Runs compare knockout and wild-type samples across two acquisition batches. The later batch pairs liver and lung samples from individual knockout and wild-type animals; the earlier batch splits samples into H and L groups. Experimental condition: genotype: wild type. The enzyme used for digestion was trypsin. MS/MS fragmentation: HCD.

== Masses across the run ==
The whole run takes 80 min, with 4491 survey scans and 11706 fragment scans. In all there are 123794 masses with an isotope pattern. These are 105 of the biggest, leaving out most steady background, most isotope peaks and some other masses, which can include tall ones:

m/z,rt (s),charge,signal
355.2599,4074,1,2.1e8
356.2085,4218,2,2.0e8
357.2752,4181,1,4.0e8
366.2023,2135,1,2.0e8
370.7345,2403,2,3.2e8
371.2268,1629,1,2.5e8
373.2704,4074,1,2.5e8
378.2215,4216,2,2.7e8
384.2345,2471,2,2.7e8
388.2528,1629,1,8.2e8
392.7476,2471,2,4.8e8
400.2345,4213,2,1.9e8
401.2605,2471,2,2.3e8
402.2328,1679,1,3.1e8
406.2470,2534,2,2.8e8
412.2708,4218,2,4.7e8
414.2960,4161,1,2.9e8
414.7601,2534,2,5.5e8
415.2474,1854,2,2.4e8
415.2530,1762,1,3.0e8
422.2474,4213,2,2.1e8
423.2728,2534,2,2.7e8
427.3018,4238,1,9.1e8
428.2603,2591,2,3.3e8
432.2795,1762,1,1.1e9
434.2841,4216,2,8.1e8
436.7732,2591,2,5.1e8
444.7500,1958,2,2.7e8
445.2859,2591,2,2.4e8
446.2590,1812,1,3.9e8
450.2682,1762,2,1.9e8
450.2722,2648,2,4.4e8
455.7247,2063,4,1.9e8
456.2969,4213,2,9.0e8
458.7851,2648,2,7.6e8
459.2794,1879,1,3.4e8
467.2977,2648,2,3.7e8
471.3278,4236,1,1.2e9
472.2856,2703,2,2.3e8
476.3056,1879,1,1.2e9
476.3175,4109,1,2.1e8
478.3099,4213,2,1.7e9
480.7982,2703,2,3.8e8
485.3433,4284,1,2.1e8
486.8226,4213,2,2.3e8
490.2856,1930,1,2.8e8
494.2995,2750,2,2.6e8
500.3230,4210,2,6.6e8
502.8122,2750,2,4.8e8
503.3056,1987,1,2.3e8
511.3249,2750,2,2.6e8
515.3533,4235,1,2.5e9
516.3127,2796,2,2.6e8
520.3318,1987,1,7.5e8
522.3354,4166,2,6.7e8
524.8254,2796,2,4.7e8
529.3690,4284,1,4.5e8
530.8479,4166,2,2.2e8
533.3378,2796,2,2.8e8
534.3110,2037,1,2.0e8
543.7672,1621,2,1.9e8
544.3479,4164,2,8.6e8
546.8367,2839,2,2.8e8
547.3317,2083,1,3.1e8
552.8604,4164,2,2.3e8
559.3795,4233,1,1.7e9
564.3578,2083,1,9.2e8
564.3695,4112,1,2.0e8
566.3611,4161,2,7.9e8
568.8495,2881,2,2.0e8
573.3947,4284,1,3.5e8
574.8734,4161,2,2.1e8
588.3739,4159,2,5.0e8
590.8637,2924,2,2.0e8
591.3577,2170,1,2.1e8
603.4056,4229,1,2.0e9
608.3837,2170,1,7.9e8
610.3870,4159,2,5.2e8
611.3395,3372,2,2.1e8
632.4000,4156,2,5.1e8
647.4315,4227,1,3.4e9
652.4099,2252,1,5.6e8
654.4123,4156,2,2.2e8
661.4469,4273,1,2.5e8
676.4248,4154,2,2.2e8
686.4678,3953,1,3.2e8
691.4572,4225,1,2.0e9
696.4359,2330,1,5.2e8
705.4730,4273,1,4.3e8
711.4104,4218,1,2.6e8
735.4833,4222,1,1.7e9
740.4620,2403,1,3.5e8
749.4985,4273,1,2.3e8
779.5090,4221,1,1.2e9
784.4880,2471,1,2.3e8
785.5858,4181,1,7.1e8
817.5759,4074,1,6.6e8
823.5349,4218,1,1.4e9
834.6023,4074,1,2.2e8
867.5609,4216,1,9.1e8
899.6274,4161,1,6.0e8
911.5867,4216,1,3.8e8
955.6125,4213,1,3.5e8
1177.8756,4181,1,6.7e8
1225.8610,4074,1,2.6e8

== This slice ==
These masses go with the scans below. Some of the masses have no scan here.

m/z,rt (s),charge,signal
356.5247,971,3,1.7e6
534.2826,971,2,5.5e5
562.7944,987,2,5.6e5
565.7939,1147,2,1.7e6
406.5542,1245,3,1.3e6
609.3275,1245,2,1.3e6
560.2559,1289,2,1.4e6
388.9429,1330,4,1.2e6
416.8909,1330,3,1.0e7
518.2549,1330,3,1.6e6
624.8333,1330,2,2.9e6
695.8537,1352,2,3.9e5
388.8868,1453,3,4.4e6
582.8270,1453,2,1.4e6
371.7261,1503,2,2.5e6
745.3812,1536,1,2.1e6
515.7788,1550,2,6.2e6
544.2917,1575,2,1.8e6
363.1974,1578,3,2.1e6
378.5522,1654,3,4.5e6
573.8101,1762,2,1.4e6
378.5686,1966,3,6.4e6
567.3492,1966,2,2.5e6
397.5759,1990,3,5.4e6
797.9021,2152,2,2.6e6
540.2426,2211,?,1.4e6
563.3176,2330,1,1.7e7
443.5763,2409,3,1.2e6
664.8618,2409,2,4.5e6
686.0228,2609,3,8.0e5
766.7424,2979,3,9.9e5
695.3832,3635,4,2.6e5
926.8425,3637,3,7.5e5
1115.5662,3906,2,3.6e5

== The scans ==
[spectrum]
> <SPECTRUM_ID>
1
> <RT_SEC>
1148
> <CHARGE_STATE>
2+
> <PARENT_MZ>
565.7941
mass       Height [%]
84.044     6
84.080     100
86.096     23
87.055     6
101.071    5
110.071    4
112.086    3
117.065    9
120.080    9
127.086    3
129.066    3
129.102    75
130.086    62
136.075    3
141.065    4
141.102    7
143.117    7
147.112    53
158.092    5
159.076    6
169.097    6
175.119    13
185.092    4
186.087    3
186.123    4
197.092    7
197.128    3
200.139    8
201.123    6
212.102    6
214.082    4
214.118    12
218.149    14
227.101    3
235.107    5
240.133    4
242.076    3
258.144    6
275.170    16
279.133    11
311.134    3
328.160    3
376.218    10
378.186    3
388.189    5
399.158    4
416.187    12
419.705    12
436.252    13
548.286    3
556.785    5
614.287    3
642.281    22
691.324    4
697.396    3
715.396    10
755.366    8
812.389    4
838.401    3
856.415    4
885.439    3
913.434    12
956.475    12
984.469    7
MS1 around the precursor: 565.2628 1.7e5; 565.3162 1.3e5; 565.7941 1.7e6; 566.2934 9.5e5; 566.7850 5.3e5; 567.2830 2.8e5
First choice: [+57.0215]-SDRPELTGAK (medium)
Peak annotations:
imm E-H2O 84.04
imm K-NH3 84.08
imm L/I 86.10
GA-CO internal 101.07
imm R-NH3 112.09
a1 117.07
GA internal 129.07
y1-H2O 129.10
y1-NH3 130.09
TG-H2O internal 141.07
y1 147.11
TG internal 159.08
y2-H2O 200.14
y2-NH3 201.12
y2 218.15
PE internal 227.10
b2-H2O 242.08
y3-NH3 258.14
y3 275.17
y4 376.22
b6 2+ 378.19
a3 388.19
b3-NH3 399.16
b3 416.19
b7-H2O 2+ 419.71
y8 2+ 436.25
precursor-H2O 2+ 556.79
a5 614.29
b5 642.28
y7 715.40
b6 755.37
b7-H2O 838.40
b7 856.42
a8 885.44
b8 913.43
a9 956.48
b9 984.47

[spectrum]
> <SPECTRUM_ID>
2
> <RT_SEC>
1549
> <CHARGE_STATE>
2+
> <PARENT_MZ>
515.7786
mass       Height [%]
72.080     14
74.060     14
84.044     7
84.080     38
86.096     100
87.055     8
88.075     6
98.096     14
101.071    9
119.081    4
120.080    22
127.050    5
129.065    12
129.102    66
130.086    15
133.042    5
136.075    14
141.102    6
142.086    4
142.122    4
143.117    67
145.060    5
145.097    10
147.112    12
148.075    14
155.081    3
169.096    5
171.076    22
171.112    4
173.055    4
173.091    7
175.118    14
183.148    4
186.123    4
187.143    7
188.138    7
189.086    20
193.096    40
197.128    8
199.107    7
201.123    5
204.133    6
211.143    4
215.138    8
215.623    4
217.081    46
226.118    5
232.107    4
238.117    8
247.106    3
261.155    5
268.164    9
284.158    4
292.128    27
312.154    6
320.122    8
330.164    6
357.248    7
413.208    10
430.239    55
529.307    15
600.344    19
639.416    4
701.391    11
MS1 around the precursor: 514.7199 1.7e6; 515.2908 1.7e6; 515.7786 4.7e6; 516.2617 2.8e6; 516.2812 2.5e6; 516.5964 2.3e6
First choice: TDLTAVPASR (high)
Peak annotations:
imm V 72.08
a1 74.06
imm L/I 86.10
y1 175.12
a2 189.09
b2 217.08
AVP internal 268.16
b3-H2O 312.15
b3 330.16
y4 430.24
y5 529.31
y6 600.34
y7 701.39

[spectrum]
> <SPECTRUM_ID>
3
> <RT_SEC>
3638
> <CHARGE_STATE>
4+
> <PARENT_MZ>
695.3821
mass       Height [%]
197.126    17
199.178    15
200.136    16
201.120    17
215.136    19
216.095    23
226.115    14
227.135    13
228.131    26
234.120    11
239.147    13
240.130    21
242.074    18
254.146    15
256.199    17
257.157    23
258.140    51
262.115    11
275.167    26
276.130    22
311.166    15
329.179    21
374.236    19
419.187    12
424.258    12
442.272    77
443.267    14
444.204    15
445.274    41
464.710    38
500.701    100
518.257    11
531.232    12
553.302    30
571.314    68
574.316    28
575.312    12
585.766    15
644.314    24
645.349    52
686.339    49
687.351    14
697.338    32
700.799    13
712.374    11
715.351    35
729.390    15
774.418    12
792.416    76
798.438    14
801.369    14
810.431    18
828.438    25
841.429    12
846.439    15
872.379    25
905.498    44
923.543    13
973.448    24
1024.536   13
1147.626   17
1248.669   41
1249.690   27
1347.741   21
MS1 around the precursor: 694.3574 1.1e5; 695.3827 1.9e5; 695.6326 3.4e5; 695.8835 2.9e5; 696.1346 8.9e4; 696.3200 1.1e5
First choice: TAVDSGIALLTNFQVTK[+114.0317]LFAEAVQK (fairly high)
Peak annotations:
b3-H2O 254.15
y2-H2O 257.16
y2-NH3 258.14
y2 275.17
LTN-H2O internal 311.17
LTN internal 329.18
y3 374.24
FAEA internal 419.19
y4 445.27
b6 531.23
y5 574.32
b7 644.31
y6 645.35
b8-H2O 697.34
y18 3+ 712.37
b8 715.35
y12-H2O 2+ 729.39
y7-H2O 774.42
y7 792.42
b9-H2O 810.43
b9 828.44
y8 905.50
b11-H2O 1024.54
y9 1147.63
y10 1248.67
y11 1347.74

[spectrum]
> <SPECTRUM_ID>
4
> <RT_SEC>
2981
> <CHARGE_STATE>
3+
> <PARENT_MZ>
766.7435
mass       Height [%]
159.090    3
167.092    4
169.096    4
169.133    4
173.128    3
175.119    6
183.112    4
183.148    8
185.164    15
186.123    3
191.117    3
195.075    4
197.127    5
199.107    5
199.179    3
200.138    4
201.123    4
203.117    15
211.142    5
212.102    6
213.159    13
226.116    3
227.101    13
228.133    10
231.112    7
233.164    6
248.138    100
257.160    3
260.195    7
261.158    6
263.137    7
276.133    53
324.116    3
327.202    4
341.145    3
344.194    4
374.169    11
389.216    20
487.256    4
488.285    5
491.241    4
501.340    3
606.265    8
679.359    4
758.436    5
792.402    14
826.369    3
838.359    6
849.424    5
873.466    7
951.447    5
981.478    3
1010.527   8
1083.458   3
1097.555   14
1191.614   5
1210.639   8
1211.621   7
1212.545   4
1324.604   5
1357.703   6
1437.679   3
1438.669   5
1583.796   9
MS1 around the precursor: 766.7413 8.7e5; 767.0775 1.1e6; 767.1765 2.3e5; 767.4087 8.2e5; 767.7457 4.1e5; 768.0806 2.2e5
First choice: [+57.0215]-AFIVLNPEFLSHDQEQLIK (medium)
Peak annotations:
LS-CO internal 173.13
LS-H2O internal 183.11
IV-CO internal 185.16
PE-CO internal 199.11
LN-CO internal 200.14
LS internal 201.12
NP internal 212.10
IV internal 213.16
PE internal 227.10
LN internal 228.13
FI-CO internal 233.16
a2 248.14
y2 260.20
FI internal 261.16
b2 276.13
VLN internal 327.20
NPE internal 341.15
PEF internal 374.17
b3 389.22
PEFL internal 487.26
b4 488.29
y4 501.34
y11 2+ 679.36
y6 758.44
y13 2+ 792.40
y14 2+ 849.42
y7 873.47
y8 1010.53
y9 1097.56
y10 1210.64
y11 1357.70
y13 1583.80

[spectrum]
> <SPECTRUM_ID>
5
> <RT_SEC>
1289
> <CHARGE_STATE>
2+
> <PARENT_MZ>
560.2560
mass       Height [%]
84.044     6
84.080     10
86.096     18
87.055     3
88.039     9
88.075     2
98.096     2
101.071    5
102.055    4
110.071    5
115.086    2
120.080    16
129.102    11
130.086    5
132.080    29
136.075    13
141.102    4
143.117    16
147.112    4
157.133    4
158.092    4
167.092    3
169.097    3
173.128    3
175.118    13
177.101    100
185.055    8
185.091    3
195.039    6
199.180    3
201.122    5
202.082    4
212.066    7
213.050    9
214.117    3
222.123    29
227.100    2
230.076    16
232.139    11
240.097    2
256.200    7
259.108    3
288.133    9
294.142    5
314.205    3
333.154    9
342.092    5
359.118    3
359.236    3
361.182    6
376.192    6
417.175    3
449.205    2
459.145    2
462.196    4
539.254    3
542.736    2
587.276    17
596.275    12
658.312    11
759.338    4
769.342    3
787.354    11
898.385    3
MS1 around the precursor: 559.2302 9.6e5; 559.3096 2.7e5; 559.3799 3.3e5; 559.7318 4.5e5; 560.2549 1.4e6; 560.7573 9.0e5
First choice: [+57.0215]-FQEAPEEGR (medium)
Peak annotations:
imm E-H2O 84.04
imm Q 101.07
imm E 102.06
imm F 120.08
AP-CO internal 141.10
y1-NH3 158.09
AP internal 169.10
y1 175.12
a1 177.10
PE internal 227.10
y2 232.14
y5 2+ 294.14
b2 333.15
y3 361.18
y8-H2O 2+ 449.21
b3 462.20
y5 587.28
y6 658.31
y7-H2O 769.34
y7 787.35
y8-NH3 898.39

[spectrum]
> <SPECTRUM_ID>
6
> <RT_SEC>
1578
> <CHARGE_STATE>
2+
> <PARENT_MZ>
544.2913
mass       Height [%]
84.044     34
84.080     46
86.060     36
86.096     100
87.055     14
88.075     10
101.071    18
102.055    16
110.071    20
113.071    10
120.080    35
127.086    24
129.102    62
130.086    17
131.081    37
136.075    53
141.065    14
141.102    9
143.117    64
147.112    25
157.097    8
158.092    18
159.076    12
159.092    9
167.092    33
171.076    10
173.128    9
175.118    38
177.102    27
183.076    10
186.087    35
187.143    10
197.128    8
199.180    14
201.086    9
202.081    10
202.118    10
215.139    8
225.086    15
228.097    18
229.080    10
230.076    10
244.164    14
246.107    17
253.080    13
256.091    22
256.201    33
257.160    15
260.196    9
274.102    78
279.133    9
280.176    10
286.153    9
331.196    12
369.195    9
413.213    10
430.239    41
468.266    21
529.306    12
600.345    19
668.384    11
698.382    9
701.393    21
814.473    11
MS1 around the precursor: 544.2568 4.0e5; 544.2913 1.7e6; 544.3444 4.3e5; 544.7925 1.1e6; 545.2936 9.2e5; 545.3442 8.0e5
Against scan 2, the neutral mass is about 57.03 Da heavier. Shared peaks include scan 2's y1, y4, y5, y6 and y7. Moved by the same mass: scan 2's b2 to 274.10.
First choice: [+57.0215]-TDLTAVPASR (fairly high)
Peak annotations:
imm L/I 86.10
a1 131.08
y1-NH3 158.09
b1 159.08
y1 175.12
a2 246.11
b2-H2O 256.09
b2 274.10
y4-NH3 413.21
y4 430.24
y5 529.31
y6 600.35
y7 701.39
y8 814.47

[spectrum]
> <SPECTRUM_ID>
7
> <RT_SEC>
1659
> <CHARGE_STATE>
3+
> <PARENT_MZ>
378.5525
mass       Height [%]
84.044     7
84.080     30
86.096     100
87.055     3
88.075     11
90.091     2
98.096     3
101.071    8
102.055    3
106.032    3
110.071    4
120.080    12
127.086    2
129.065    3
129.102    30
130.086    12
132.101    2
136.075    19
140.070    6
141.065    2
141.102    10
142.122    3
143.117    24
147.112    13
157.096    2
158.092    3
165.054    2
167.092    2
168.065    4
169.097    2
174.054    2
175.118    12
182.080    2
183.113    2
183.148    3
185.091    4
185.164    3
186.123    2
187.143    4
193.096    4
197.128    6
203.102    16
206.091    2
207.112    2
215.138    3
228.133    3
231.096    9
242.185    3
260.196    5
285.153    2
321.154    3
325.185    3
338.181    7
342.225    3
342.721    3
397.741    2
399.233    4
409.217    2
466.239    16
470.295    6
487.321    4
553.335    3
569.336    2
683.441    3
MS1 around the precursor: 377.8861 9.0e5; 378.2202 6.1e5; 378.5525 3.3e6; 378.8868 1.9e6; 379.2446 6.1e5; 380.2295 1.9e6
First choice: [+57.0215]-KVNLGVGAYR (low)
Peak annotations:
imm K-NH3 84.08
imm L/I 86.10
imm N 87.06
imm Y 136.08
y1-NH3 158.09
y1 175.12
b1 186.12
VGA internal 228.13
NLG internal 285.15
y2-NH3 321.15
y2 338.18
b3 399.23
y3 409.22
y4 466.24
b5 569.34

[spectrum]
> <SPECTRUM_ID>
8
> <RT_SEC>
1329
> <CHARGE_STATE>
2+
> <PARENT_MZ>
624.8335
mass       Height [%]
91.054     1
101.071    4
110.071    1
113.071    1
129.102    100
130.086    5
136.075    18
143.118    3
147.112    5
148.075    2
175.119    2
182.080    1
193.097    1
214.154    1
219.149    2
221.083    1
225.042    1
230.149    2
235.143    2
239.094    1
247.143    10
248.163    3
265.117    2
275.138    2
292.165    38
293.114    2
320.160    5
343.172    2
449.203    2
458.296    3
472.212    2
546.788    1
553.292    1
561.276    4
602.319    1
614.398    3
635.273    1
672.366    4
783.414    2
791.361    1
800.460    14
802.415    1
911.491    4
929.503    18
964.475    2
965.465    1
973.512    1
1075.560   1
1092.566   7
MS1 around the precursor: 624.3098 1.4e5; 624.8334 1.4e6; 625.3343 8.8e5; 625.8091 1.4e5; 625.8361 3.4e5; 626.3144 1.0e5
First choice: [+57.0215]-VYEGERPLTK (fairly high)
Peak annotations:
a1 129.10
y1-NH3 130.09
imm Y 136.08
y1 147.11
y2-H2O 230.15
y2 248.16
YE-CO internal 265.12
a2 292.17
YE internal 293.11
b2 320.16
GER internal 343.17
b3 449.20
y4 458.30
EGER internal 472.21
y9 2+ 546.79
y5 614.40
b6 791.36
y7 800.46
y8-H2O 911.49
y8 929.50
y9 1092.57

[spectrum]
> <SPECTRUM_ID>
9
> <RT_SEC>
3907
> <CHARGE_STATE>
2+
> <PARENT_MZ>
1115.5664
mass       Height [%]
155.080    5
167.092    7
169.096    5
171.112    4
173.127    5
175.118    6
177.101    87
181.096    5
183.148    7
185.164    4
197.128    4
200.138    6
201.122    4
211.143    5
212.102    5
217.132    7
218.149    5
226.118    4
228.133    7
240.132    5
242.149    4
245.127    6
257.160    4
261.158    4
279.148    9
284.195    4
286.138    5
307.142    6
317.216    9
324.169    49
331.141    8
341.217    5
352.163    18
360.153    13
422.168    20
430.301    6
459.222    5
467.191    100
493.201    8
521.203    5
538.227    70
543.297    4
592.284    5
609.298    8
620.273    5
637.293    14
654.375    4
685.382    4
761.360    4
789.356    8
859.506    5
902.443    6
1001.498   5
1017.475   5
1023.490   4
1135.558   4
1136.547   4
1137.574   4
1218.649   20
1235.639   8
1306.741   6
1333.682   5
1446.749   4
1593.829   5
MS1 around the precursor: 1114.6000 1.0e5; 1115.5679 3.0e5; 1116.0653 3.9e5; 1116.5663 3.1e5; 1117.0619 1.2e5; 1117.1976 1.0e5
First choice: [+57.0215]-FFDAVFLDPFDVC[+57.0215]GLIVAK (medium)
Peak annotations:
AV internal 171.11
a1 177.10
y2-H2O 200.14
y2-NH3 201.12
PF-CO internal 217.13
y2 218.15
PF internal 245.13
FL internal 261.16
GLI internal 284.20
DAV internal 286.14
y3 317.22
a2 324.17
C[+57.0215]GL internal 331.14
b2 352.16
DPF internal 360.15
y4 430.30
PFDV internal 459.22
b3 467.19
b4 538.23
a5 609.30
b5 637.29
y8 859.51
y11 1218.65
y12 1333.68
y13 1446.75
y14 1593.83

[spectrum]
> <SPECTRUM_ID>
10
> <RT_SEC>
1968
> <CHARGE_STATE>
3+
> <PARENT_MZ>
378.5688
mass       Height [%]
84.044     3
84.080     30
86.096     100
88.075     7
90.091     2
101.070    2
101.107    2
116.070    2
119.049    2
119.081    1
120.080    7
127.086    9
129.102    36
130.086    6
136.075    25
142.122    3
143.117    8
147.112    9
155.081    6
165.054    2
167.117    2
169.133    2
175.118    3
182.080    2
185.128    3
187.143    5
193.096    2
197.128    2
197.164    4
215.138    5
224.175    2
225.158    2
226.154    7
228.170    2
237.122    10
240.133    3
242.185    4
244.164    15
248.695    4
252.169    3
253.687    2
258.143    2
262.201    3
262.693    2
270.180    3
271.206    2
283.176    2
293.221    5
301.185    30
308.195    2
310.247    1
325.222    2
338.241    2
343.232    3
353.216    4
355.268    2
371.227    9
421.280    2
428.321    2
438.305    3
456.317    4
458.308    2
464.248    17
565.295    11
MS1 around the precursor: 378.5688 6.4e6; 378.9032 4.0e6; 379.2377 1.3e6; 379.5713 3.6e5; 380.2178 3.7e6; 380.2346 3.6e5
First choice: IKLTITYGPK (high)
Peak annotations:
imm K-NH3 84.08
imm L/I 86.10
imm K 101.11
GP-CO internal 127.09
y1-H2O 129.10
y1-NH3 130.09
imm Y 136.08
y1 147.11
GP internal 155.08
b3-H2O 2+ 169.13
LT-CO internal 187.14
LT-H2O internal 197.13
LT internal 215.14
b2-H2O 224.18
b2-NH3 225.16
y2-H2O 226.15
b2 242.19
y2 244.16
y3-H2O 283.18
y3 301.19
KLT-H2O internal 325.22
b3-NH3 338.24
KLT internal 343.23
b3 355.27
a4 428.32
b4-H2O 438.31
b4 456.32
y4 464.25
y5 565.30

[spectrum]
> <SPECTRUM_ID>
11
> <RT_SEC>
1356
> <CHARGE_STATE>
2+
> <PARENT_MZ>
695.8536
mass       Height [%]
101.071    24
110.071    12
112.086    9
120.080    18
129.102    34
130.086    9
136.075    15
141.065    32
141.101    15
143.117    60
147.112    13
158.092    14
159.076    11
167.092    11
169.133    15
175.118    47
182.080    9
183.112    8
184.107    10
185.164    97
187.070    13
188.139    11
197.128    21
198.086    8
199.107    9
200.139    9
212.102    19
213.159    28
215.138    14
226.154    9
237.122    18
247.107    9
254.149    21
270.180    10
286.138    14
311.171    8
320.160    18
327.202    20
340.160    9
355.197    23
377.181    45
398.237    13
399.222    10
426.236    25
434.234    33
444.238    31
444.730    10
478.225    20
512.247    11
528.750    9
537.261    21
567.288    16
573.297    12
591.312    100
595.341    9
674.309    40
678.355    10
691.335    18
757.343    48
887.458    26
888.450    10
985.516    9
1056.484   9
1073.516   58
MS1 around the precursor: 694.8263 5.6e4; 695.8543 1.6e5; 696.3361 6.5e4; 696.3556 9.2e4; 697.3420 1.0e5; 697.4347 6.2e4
First choice: LVGEIM[+57.0215]QETGTR (very low) / [+57.0215]-LVGEIMQETGTR (very low)
Peak annotations for the first candidate:
imm Q 101.07
imm R-NH3 112.09
y1-NH3 158.09
y1 175.12
a2 185.16
b2 213.16
b3 270.18
VGE internal 286.14
b4 399.22
y4 434.23
y6-NH3 674.31
y6 691.34

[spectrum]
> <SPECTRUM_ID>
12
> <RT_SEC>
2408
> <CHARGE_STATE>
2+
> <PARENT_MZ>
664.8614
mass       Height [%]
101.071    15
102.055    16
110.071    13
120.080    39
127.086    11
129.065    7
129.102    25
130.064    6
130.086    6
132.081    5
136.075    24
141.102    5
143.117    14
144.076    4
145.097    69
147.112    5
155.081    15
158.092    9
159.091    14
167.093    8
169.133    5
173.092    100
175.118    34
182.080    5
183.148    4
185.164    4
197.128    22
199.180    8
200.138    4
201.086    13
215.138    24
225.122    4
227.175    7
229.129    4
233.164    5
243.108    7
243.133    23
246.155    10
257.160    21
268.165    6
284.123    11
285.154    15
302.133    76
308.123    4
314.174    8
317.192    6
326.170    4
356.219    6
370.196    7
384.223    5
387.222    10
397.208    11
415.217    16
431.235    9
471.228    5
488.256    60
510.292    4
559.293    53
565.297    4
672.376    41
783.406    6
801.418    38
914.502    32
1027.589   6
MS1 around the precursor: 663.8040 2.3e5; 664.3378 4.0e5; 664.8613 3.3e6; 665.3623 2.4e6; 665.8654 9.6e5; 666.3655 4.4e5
First choice: TAEILELAGNAAR (high)
Peak annotations:
AG-CO internal 101.07
imm E 102.06
AG internal 129.07
a2 145.10
b2-H2O 155.08
y1-NH3 158.09
b2 173.09
y1 175.12
IL-CO internal 199.18
AE internal 201.09
EI-CO internal 215.14
EI-H2O internal 225.12
IL internal 227.18
y2-NH3 229.13
AGN internal 243.11
EI internal 243.13
y2 246.16
b3-H2O 284.12
b3 302.13
y3 317.19
EIL internal 356.22
a4 387.22
b4-H2O 397.21
b4 415.22
y4 431.24
y5-NH3 471.23
y5 488.26
b5-H2O 510.29
y6 559.29
y7 672.38
y8-H2O 783.41
y8 801.42
y9 914.50
y10 1027.59

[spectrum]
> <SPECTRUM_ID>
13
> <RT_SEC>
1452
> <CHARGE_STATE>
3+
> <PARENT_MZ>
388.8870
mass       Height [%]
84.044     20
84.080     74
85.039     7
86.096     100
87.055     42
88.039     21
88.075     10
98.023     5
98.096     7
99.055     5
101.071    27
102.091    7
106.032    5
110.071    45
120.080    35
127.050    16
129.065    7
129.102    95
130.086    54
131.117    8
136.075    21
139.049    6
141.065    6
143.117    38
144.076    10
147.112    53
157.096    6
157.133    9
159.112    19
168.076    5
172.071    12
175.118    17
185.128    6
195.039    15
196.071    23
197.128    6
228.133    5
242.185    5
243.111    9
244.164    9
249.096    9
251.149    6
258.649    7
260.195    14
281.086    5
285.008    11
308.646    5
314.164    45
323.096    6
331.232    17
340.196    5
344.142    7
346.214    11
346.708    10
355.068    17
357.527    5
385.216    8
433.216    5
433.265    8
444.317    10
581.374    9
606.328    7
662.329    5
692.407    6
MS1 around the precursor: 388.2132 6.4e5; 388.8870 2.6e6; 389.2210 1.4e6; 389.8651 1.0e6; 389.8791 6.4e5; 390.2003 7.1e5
First choice: NGGAGVQHIALK (high)
Peak annotations:
imm Q-NH3 84.04
imm K-NH3 84.08
imm L/I 86.10
a1 87.06
imm Q 101.07
imm H 110.07
y1-H2O 129.10
y1-NH3 130.09
a2 144.08
y1 147.11
b2 172.07
AGV internal 228.13
y2-H2O 242.19
y2 260.20
y3 331.23
y6-NH3 2+ 346.71
y8 2+ 433.27
y4 444.32
y5 581.37
y6-NH3 692.41

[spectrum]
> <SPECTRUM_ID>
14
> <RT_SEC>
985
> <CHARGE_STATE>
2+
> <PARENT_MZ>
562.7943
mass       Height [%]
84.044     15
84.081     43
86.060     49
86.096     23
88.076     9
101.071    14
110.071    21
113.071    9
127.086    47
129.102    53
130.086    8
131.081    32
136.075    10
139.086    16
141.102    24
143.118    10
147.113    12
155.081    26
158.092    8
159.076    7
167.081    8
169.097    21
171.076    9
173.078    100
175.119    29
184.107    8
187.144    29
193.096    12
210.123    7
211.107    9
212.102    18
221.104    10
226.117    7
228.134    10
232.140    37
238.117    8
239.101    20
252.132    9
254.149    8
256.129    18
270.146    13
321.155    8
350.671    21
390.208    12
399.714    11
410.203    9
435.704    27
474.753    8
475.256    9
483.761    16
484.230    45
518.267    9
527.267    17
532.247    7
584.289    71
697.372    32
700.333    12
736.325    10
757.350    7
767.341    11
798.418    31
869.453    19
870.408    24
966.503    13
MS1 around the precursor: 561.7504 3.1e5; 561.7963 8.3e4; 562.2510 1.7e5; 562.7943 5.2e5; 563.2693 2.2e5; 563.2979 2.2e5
First choice: [+57.0215]-TPATLGHNTR (medium)
Peak annotations:
imm L/I 86.10
imm H 110.07
a1 131.08
y1-NH3 158.09
b1 159.08
y1 175.12
a2 228.13
b2-H2O 238.12
PAT-H2O internal 252.13
b2 256.13
PAT internal 270.15
y3 390.21
y7 2+ 399.71
b4-H2O 410.20
y9-H2O 2+ 474.75
y9-H2O 2+ 13C 475.26
y9 2+ 483.76
y4 527.27
y5 584.29
y6 697.37
y7 798.42
y8 869.45
y9 966.50

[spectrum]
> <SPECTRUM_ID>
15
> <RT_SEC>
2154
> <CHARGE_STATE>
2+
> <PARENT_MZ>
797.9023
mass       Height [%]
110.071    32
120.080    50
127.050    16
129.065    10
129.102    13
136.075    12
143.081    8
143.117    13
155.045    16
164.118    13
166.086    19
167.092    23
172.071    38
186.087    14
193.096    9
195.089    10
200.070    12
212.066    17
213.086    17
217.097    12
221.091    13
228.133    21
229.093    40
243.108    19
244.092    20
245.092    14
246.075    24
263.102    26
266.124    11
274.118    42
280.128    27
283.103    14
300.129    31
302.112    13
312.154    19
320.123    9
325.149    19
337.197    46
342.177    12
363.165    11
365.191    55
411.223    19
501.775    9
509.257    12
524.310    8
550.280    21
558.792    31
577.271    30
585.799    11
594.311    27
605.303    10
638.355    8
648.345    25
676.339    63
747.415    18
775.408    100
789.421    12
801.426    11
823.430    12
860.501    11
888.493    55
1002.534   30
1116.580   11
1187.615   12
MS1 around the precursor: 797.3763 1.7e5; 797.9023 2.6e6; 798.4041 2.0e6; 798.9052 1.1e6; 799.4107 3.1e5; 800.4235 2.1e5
First choice: VAGHPDVVINNAAGNF (high)
Peak annotations:
imm H 110.07
imm F 120.08
AG internal 129.07
AA internal 143.08
a2 143.12
y1 166.09
GH-CO internal 167.09
GN internal 172.07
NA internal 186.09
GH internal 195.09
PD internal 213.09
b3 228.13
NN internal 229.09
AGN internal 243.11
y2-NH3 263.10
AGH internal 266.12
y2 280.13
NNA internal 300.13
PDV internal 312.15
y3-NH3 320.12
a4 337.20
INN internal 342.18
b4 365.19
PDVV internal 411.22
b10 2+ 501.78
PDVVI internal 524.31
b11-NH3 2+ 550.28
b11 2+ 558.79
b6 577.27
b12-NH3 2+ 585.80
b12 2+ 594.31
a7 648.35
b7 676.34
a8 747.42
b8 775.41
a9 860.50
b9 888.49
b10 1002.53
b11 1116.58
b12 1187.62

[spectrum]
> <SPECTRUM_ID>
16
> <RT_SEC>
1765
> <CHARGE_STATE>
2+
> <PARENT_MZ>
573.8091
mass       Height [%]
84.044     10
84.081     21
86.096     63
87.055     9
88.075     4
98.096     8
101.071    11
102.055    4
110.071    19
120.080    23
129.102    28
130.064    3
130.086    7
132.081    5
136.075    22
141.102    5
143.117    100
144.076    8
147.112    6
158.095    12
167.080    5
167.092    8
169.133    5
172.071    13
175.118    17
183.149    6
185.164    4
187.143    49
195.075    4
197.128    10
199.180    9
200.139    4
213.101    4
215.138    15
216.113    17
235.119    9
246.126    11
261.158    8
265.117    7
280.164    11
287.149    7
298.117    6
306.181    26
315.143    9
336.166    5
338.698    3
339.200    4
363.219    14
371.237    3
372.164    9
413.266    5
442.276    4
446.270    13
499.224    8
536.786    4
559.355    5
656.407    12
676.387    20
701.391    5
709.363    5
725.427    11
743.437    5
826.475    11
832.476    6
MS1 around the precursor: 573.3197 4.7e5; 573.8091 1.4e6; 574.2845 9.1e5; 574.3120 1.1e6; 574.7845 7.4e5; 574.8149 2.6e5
First choice: [+57.0215]-WAGVPHAPVR (medium)
Peak annotations:
imm H 110.07
y1 175.12
a1 216.11
a2 287.15
b2 315.14
y6 2+ 338.70
y3 371.24
b3 372.16
y4 442.28
y6 676.39
y8 832.48

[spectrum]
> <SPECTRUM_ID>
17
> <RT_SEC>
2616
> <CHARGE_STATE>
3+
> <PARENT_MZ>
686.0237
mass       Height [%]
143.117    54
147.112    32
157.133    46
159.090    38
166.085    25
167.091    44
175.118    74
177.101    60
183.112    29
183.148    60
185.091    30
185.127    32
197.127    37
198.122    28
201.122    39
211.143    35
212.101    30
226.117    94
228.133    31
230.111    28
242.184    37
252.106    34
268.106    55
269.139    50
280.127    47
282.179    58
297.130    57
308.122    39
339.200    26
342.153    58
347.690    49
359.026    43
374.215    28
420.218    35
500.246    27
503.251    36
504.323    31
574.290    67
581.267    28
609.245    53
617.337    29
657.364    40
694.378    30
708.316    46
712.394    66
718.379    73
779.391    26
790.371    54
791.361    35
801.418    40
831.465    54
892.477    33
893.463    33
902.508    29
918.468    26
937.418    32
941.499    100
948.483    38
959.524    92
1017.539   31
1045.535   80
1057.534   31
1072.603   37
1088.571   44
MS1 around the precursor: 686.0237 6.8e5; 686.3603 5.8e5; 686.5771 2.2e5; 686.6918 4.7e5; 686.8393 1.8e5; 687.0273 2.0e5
First choice: no reliable match

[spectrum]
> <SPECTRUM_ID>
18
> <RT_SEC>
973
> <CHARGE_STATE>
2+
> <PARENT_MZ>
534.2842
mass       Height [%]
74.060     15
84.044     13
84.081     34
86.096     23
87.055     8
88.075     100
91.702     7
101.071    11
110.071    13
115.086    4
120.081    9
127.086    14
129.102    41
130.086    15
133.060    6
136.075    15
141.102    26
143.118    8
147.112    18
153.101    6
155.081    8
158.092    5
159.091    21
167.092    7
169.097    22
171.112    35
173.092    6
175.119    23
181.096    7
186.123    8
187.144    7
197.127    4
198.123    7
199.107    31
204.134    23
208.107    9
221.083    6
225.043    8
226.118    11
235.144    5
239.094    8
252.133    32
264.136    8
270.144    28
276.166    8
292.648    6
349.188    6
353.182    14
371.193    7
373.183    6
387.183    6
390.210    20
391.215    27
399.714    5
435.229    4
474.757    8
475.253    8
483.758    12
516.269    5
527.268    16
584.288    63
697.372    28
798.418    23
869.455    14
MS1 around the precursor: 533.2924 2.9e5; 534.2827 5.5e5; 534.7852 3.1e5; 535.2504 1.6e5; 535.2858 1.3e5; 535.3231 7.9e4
First choice: TPATLGHNTR (high)
Peak annotations:
a1 74.06
imm L/I 86.10
imm N 87.06
imm H 110.07
PA-CO internal 141.10
AT-H2O internal 155.08
y1-NH3 158.09
PA internal 169.10
a2 171.11
AT internal 173.09
y1 175.12
b2-H2O 181.10
b2 199.11
b3-H2O 252.13
b3 270.14
y2 276.17
y5 2+ 292.65
y6 2+ 349.19
b4-H2O 353.18
b4 371.19
y3-NH3 373.18
y3 390.21
y7 2+ 399.71
y8 2+ 435.23
y9-H2O 2+ 474.76
y9 2+ 483.76
y4 527.27
y5 584.29
y6 697.37
y7 798.42
y8 869.46

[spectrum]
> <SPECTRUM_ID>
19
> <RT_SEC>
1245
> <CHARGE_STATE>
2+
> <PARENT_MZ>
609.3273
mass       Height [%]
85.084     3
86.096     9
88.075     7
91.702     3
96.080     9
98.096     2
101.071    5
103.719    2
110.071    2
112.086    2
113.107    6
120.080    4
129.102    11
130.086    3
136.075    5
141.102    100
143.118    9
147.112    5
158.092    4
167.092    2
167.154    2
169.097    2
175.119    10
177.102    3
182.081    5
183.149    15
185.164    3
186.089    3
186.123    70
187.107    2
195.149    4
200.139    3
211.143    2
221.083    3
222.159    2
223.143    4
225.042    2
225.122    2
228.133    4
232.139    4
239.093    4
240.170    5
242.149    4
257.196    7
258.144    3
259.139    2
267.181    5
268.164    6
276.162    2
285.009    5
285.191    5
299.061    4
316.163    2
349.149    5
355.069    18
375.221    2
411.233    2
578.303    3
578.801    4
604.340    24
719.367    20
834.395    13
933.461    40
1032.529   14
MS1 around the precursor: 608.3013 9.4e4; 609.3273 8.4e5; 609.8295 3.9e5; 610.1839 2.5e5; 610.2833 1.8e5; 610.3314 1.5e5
First choice: [+57.0215]-KVVDDTNITR (fairly high) / K[+57.0215]VVDDTNITR (very low)
Peak annotations for the first candidate:
imm L/I 86.10
imm R-NH3 112.09
y1-NH3 158.09
y1 175.12
b1 186.12
NI-CO internal 200.14
NI internal 228.13
a2 257.20
y2-NH3 259.14
b2-H2O 267.18
b2-NH3 268.16
y2 276.16
b2 285.19
y5 604.34
y6 719.37
y7 834.40
y8 933.46
y9 1032.53

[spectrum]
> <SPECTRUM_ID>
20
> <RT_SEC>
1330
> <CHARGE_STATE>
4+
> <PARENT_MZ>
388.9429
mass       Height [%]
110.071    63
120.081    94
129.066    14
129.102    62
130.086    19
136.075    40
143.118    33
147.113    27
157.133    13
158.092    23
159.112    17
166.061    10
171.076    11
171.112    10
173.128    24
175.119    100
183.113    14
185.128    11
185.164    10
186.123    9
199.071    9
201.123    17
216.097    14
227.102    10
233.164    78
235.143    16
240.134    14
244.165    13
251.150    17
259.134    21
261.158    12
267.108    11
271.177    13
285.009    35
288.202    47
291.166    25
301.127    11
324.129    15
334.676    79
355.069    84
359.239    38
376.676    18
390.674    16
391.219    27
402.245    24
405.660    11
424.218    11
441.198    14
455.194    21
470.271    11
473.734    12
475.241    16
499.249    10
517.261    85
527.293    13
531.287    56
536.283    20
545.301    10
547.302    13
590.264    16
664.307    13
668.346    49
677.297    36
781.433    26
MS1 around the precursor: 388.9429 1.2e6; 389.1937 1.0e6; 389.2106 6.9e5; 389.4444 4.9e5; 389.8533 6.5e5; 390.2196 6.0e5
First choice: VYHNEHEVGEAIR (high)
Peak annotations:
imm H 110.07
imm Y 136.08
y1-NH3 158.09
y1 175.12
a2 235.14
y2-NH3 271.18
y2 288.20
y3 359.24
b6 2+ 390.67
b7 2+ 455.19
y4-H2O 470.27
y5-H2O 527.29
y5 545.30

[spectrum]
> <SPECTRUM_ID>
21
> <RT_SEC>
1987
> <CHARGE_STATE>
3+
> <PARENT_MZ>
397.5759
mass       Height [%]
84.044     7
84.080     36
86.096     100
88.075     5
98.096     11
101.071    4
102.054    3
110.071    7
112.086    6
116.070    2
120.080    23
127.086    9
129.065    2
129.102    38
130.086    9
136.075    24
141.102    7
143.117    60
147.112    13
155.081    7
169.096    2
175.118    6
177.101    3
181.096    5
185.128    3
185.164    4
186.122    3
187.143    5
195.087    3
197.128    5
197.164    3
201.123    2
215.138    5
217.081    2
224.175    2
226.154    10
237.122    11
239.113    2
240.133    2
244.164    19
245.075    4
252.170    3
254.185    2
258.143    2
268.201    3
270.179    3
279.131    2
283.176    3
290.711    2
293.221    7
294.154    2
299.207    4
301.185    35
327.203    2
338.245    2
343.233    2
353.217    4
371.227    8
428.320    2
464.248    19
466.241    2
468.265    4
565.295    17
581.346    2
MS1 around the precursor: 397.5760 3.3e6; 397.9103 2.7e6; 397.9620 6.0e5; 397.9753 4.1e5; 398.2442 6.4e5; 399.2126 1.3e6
Compared with scan 10, the neutral mass is about 57.02 Da heavier. Recurring here: scan 10's y1, y2, y3, y4 and y5. Shifted by that mass: that scan's b2 to 299.21.
First choice: [+57.0215]-IKLTITYGPK (medium)
Peak annotations:
imm K-NH3 84.08
imm L/I 86.10
GP-CO internal 127.09
y1-H2O 129.10
y1-NH3 130.09
imm Y 136.08
b2-H2O 2+ 141.10
a1 143.12
y1 147.11
GP internal 155.08
LT-CO internal 187.14
LT-H2O internal 197.13
LT internal 215.14
y2-H2O 226.15
y2 244.16
y3-H2O 283.18
b2 299.21
y3 301.19
KLT internal 343.23
y4 464.25
y5 565.30

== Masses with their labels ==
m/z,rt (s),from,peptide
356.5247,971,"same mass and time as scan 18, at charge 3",TPATLGHNTR
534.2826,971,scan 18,TPATLGHNTR
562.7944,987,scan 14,[+57.0215]-TPATLGHNTR (uncertain)
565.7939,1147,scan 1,[+57.0215]-SDRPELTGAK (uncertain)
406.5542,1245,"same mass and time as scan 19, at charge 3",[+57.0215]-KVVDDTNITR (site uncertain)
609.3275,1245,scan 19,[+57.0215]-KVVDDTNITR (site uncertain)
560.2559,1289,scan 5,[+57.0215]-FQEAPEEGR (uncertain)
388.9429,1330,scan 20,VYHNEHEVGEAIR
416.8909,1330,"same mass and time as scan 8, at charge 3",[+57.0215]-VYEGERPLTK
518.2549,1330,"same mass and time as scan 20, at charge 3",VYHNEHEVGEAIR
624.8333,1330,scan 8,[+57.0215]-VYEGERPLTK
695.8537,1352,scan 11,LVGEIM[+57.0215]QETGTR (only a guess)
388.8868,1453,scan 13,NGGAGVQHIALK
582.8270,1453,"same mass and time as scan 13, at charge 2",NGGAGVQHIALK
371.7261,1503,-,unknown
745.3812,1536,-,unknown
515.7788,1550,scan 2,TDLTAVPASR
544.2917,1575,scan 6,[+57.0215]-TDLTAVPASR
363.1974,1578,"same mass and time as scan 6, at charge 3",[+57.0215]-TDLTAVPASR
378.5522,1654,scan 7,[+57.0215]-KVNLGVGAYR (uncertain)
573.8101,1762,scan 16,[+57.0215]-WAGVPHAPVR (uncertain)
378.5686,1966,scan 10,IKLTITYGPK
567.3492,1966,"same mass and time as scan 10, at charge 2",IKLTITYGPK
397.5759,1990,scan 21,[+57.0215]-IKLTITYGPK (uncertain)
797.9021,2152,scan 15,VAGHPDVVINNAAGNF
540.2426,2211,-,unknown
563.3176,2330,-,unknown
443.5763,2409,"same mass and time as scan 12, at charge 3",TAEILELAGNAAR
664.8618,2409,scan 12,TAEILELAGNAAR
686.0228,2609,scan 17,unknown
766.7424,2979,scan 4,[+57.0215]-AFIVLNPEFLSHDQEQLIK (uncertain)
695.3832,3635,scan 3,TAVDSGIALLTNFQVTK[+114.0317]LFAEAVQK
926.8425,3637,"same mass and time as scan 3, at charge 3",TAVDSGIALLTNFQVTK[+114.0317]LFAEAVQK
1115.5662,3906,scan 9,[+57.0215]-FFDAVFLDPFDVC[+57.0215]GLIVAK (uncertain)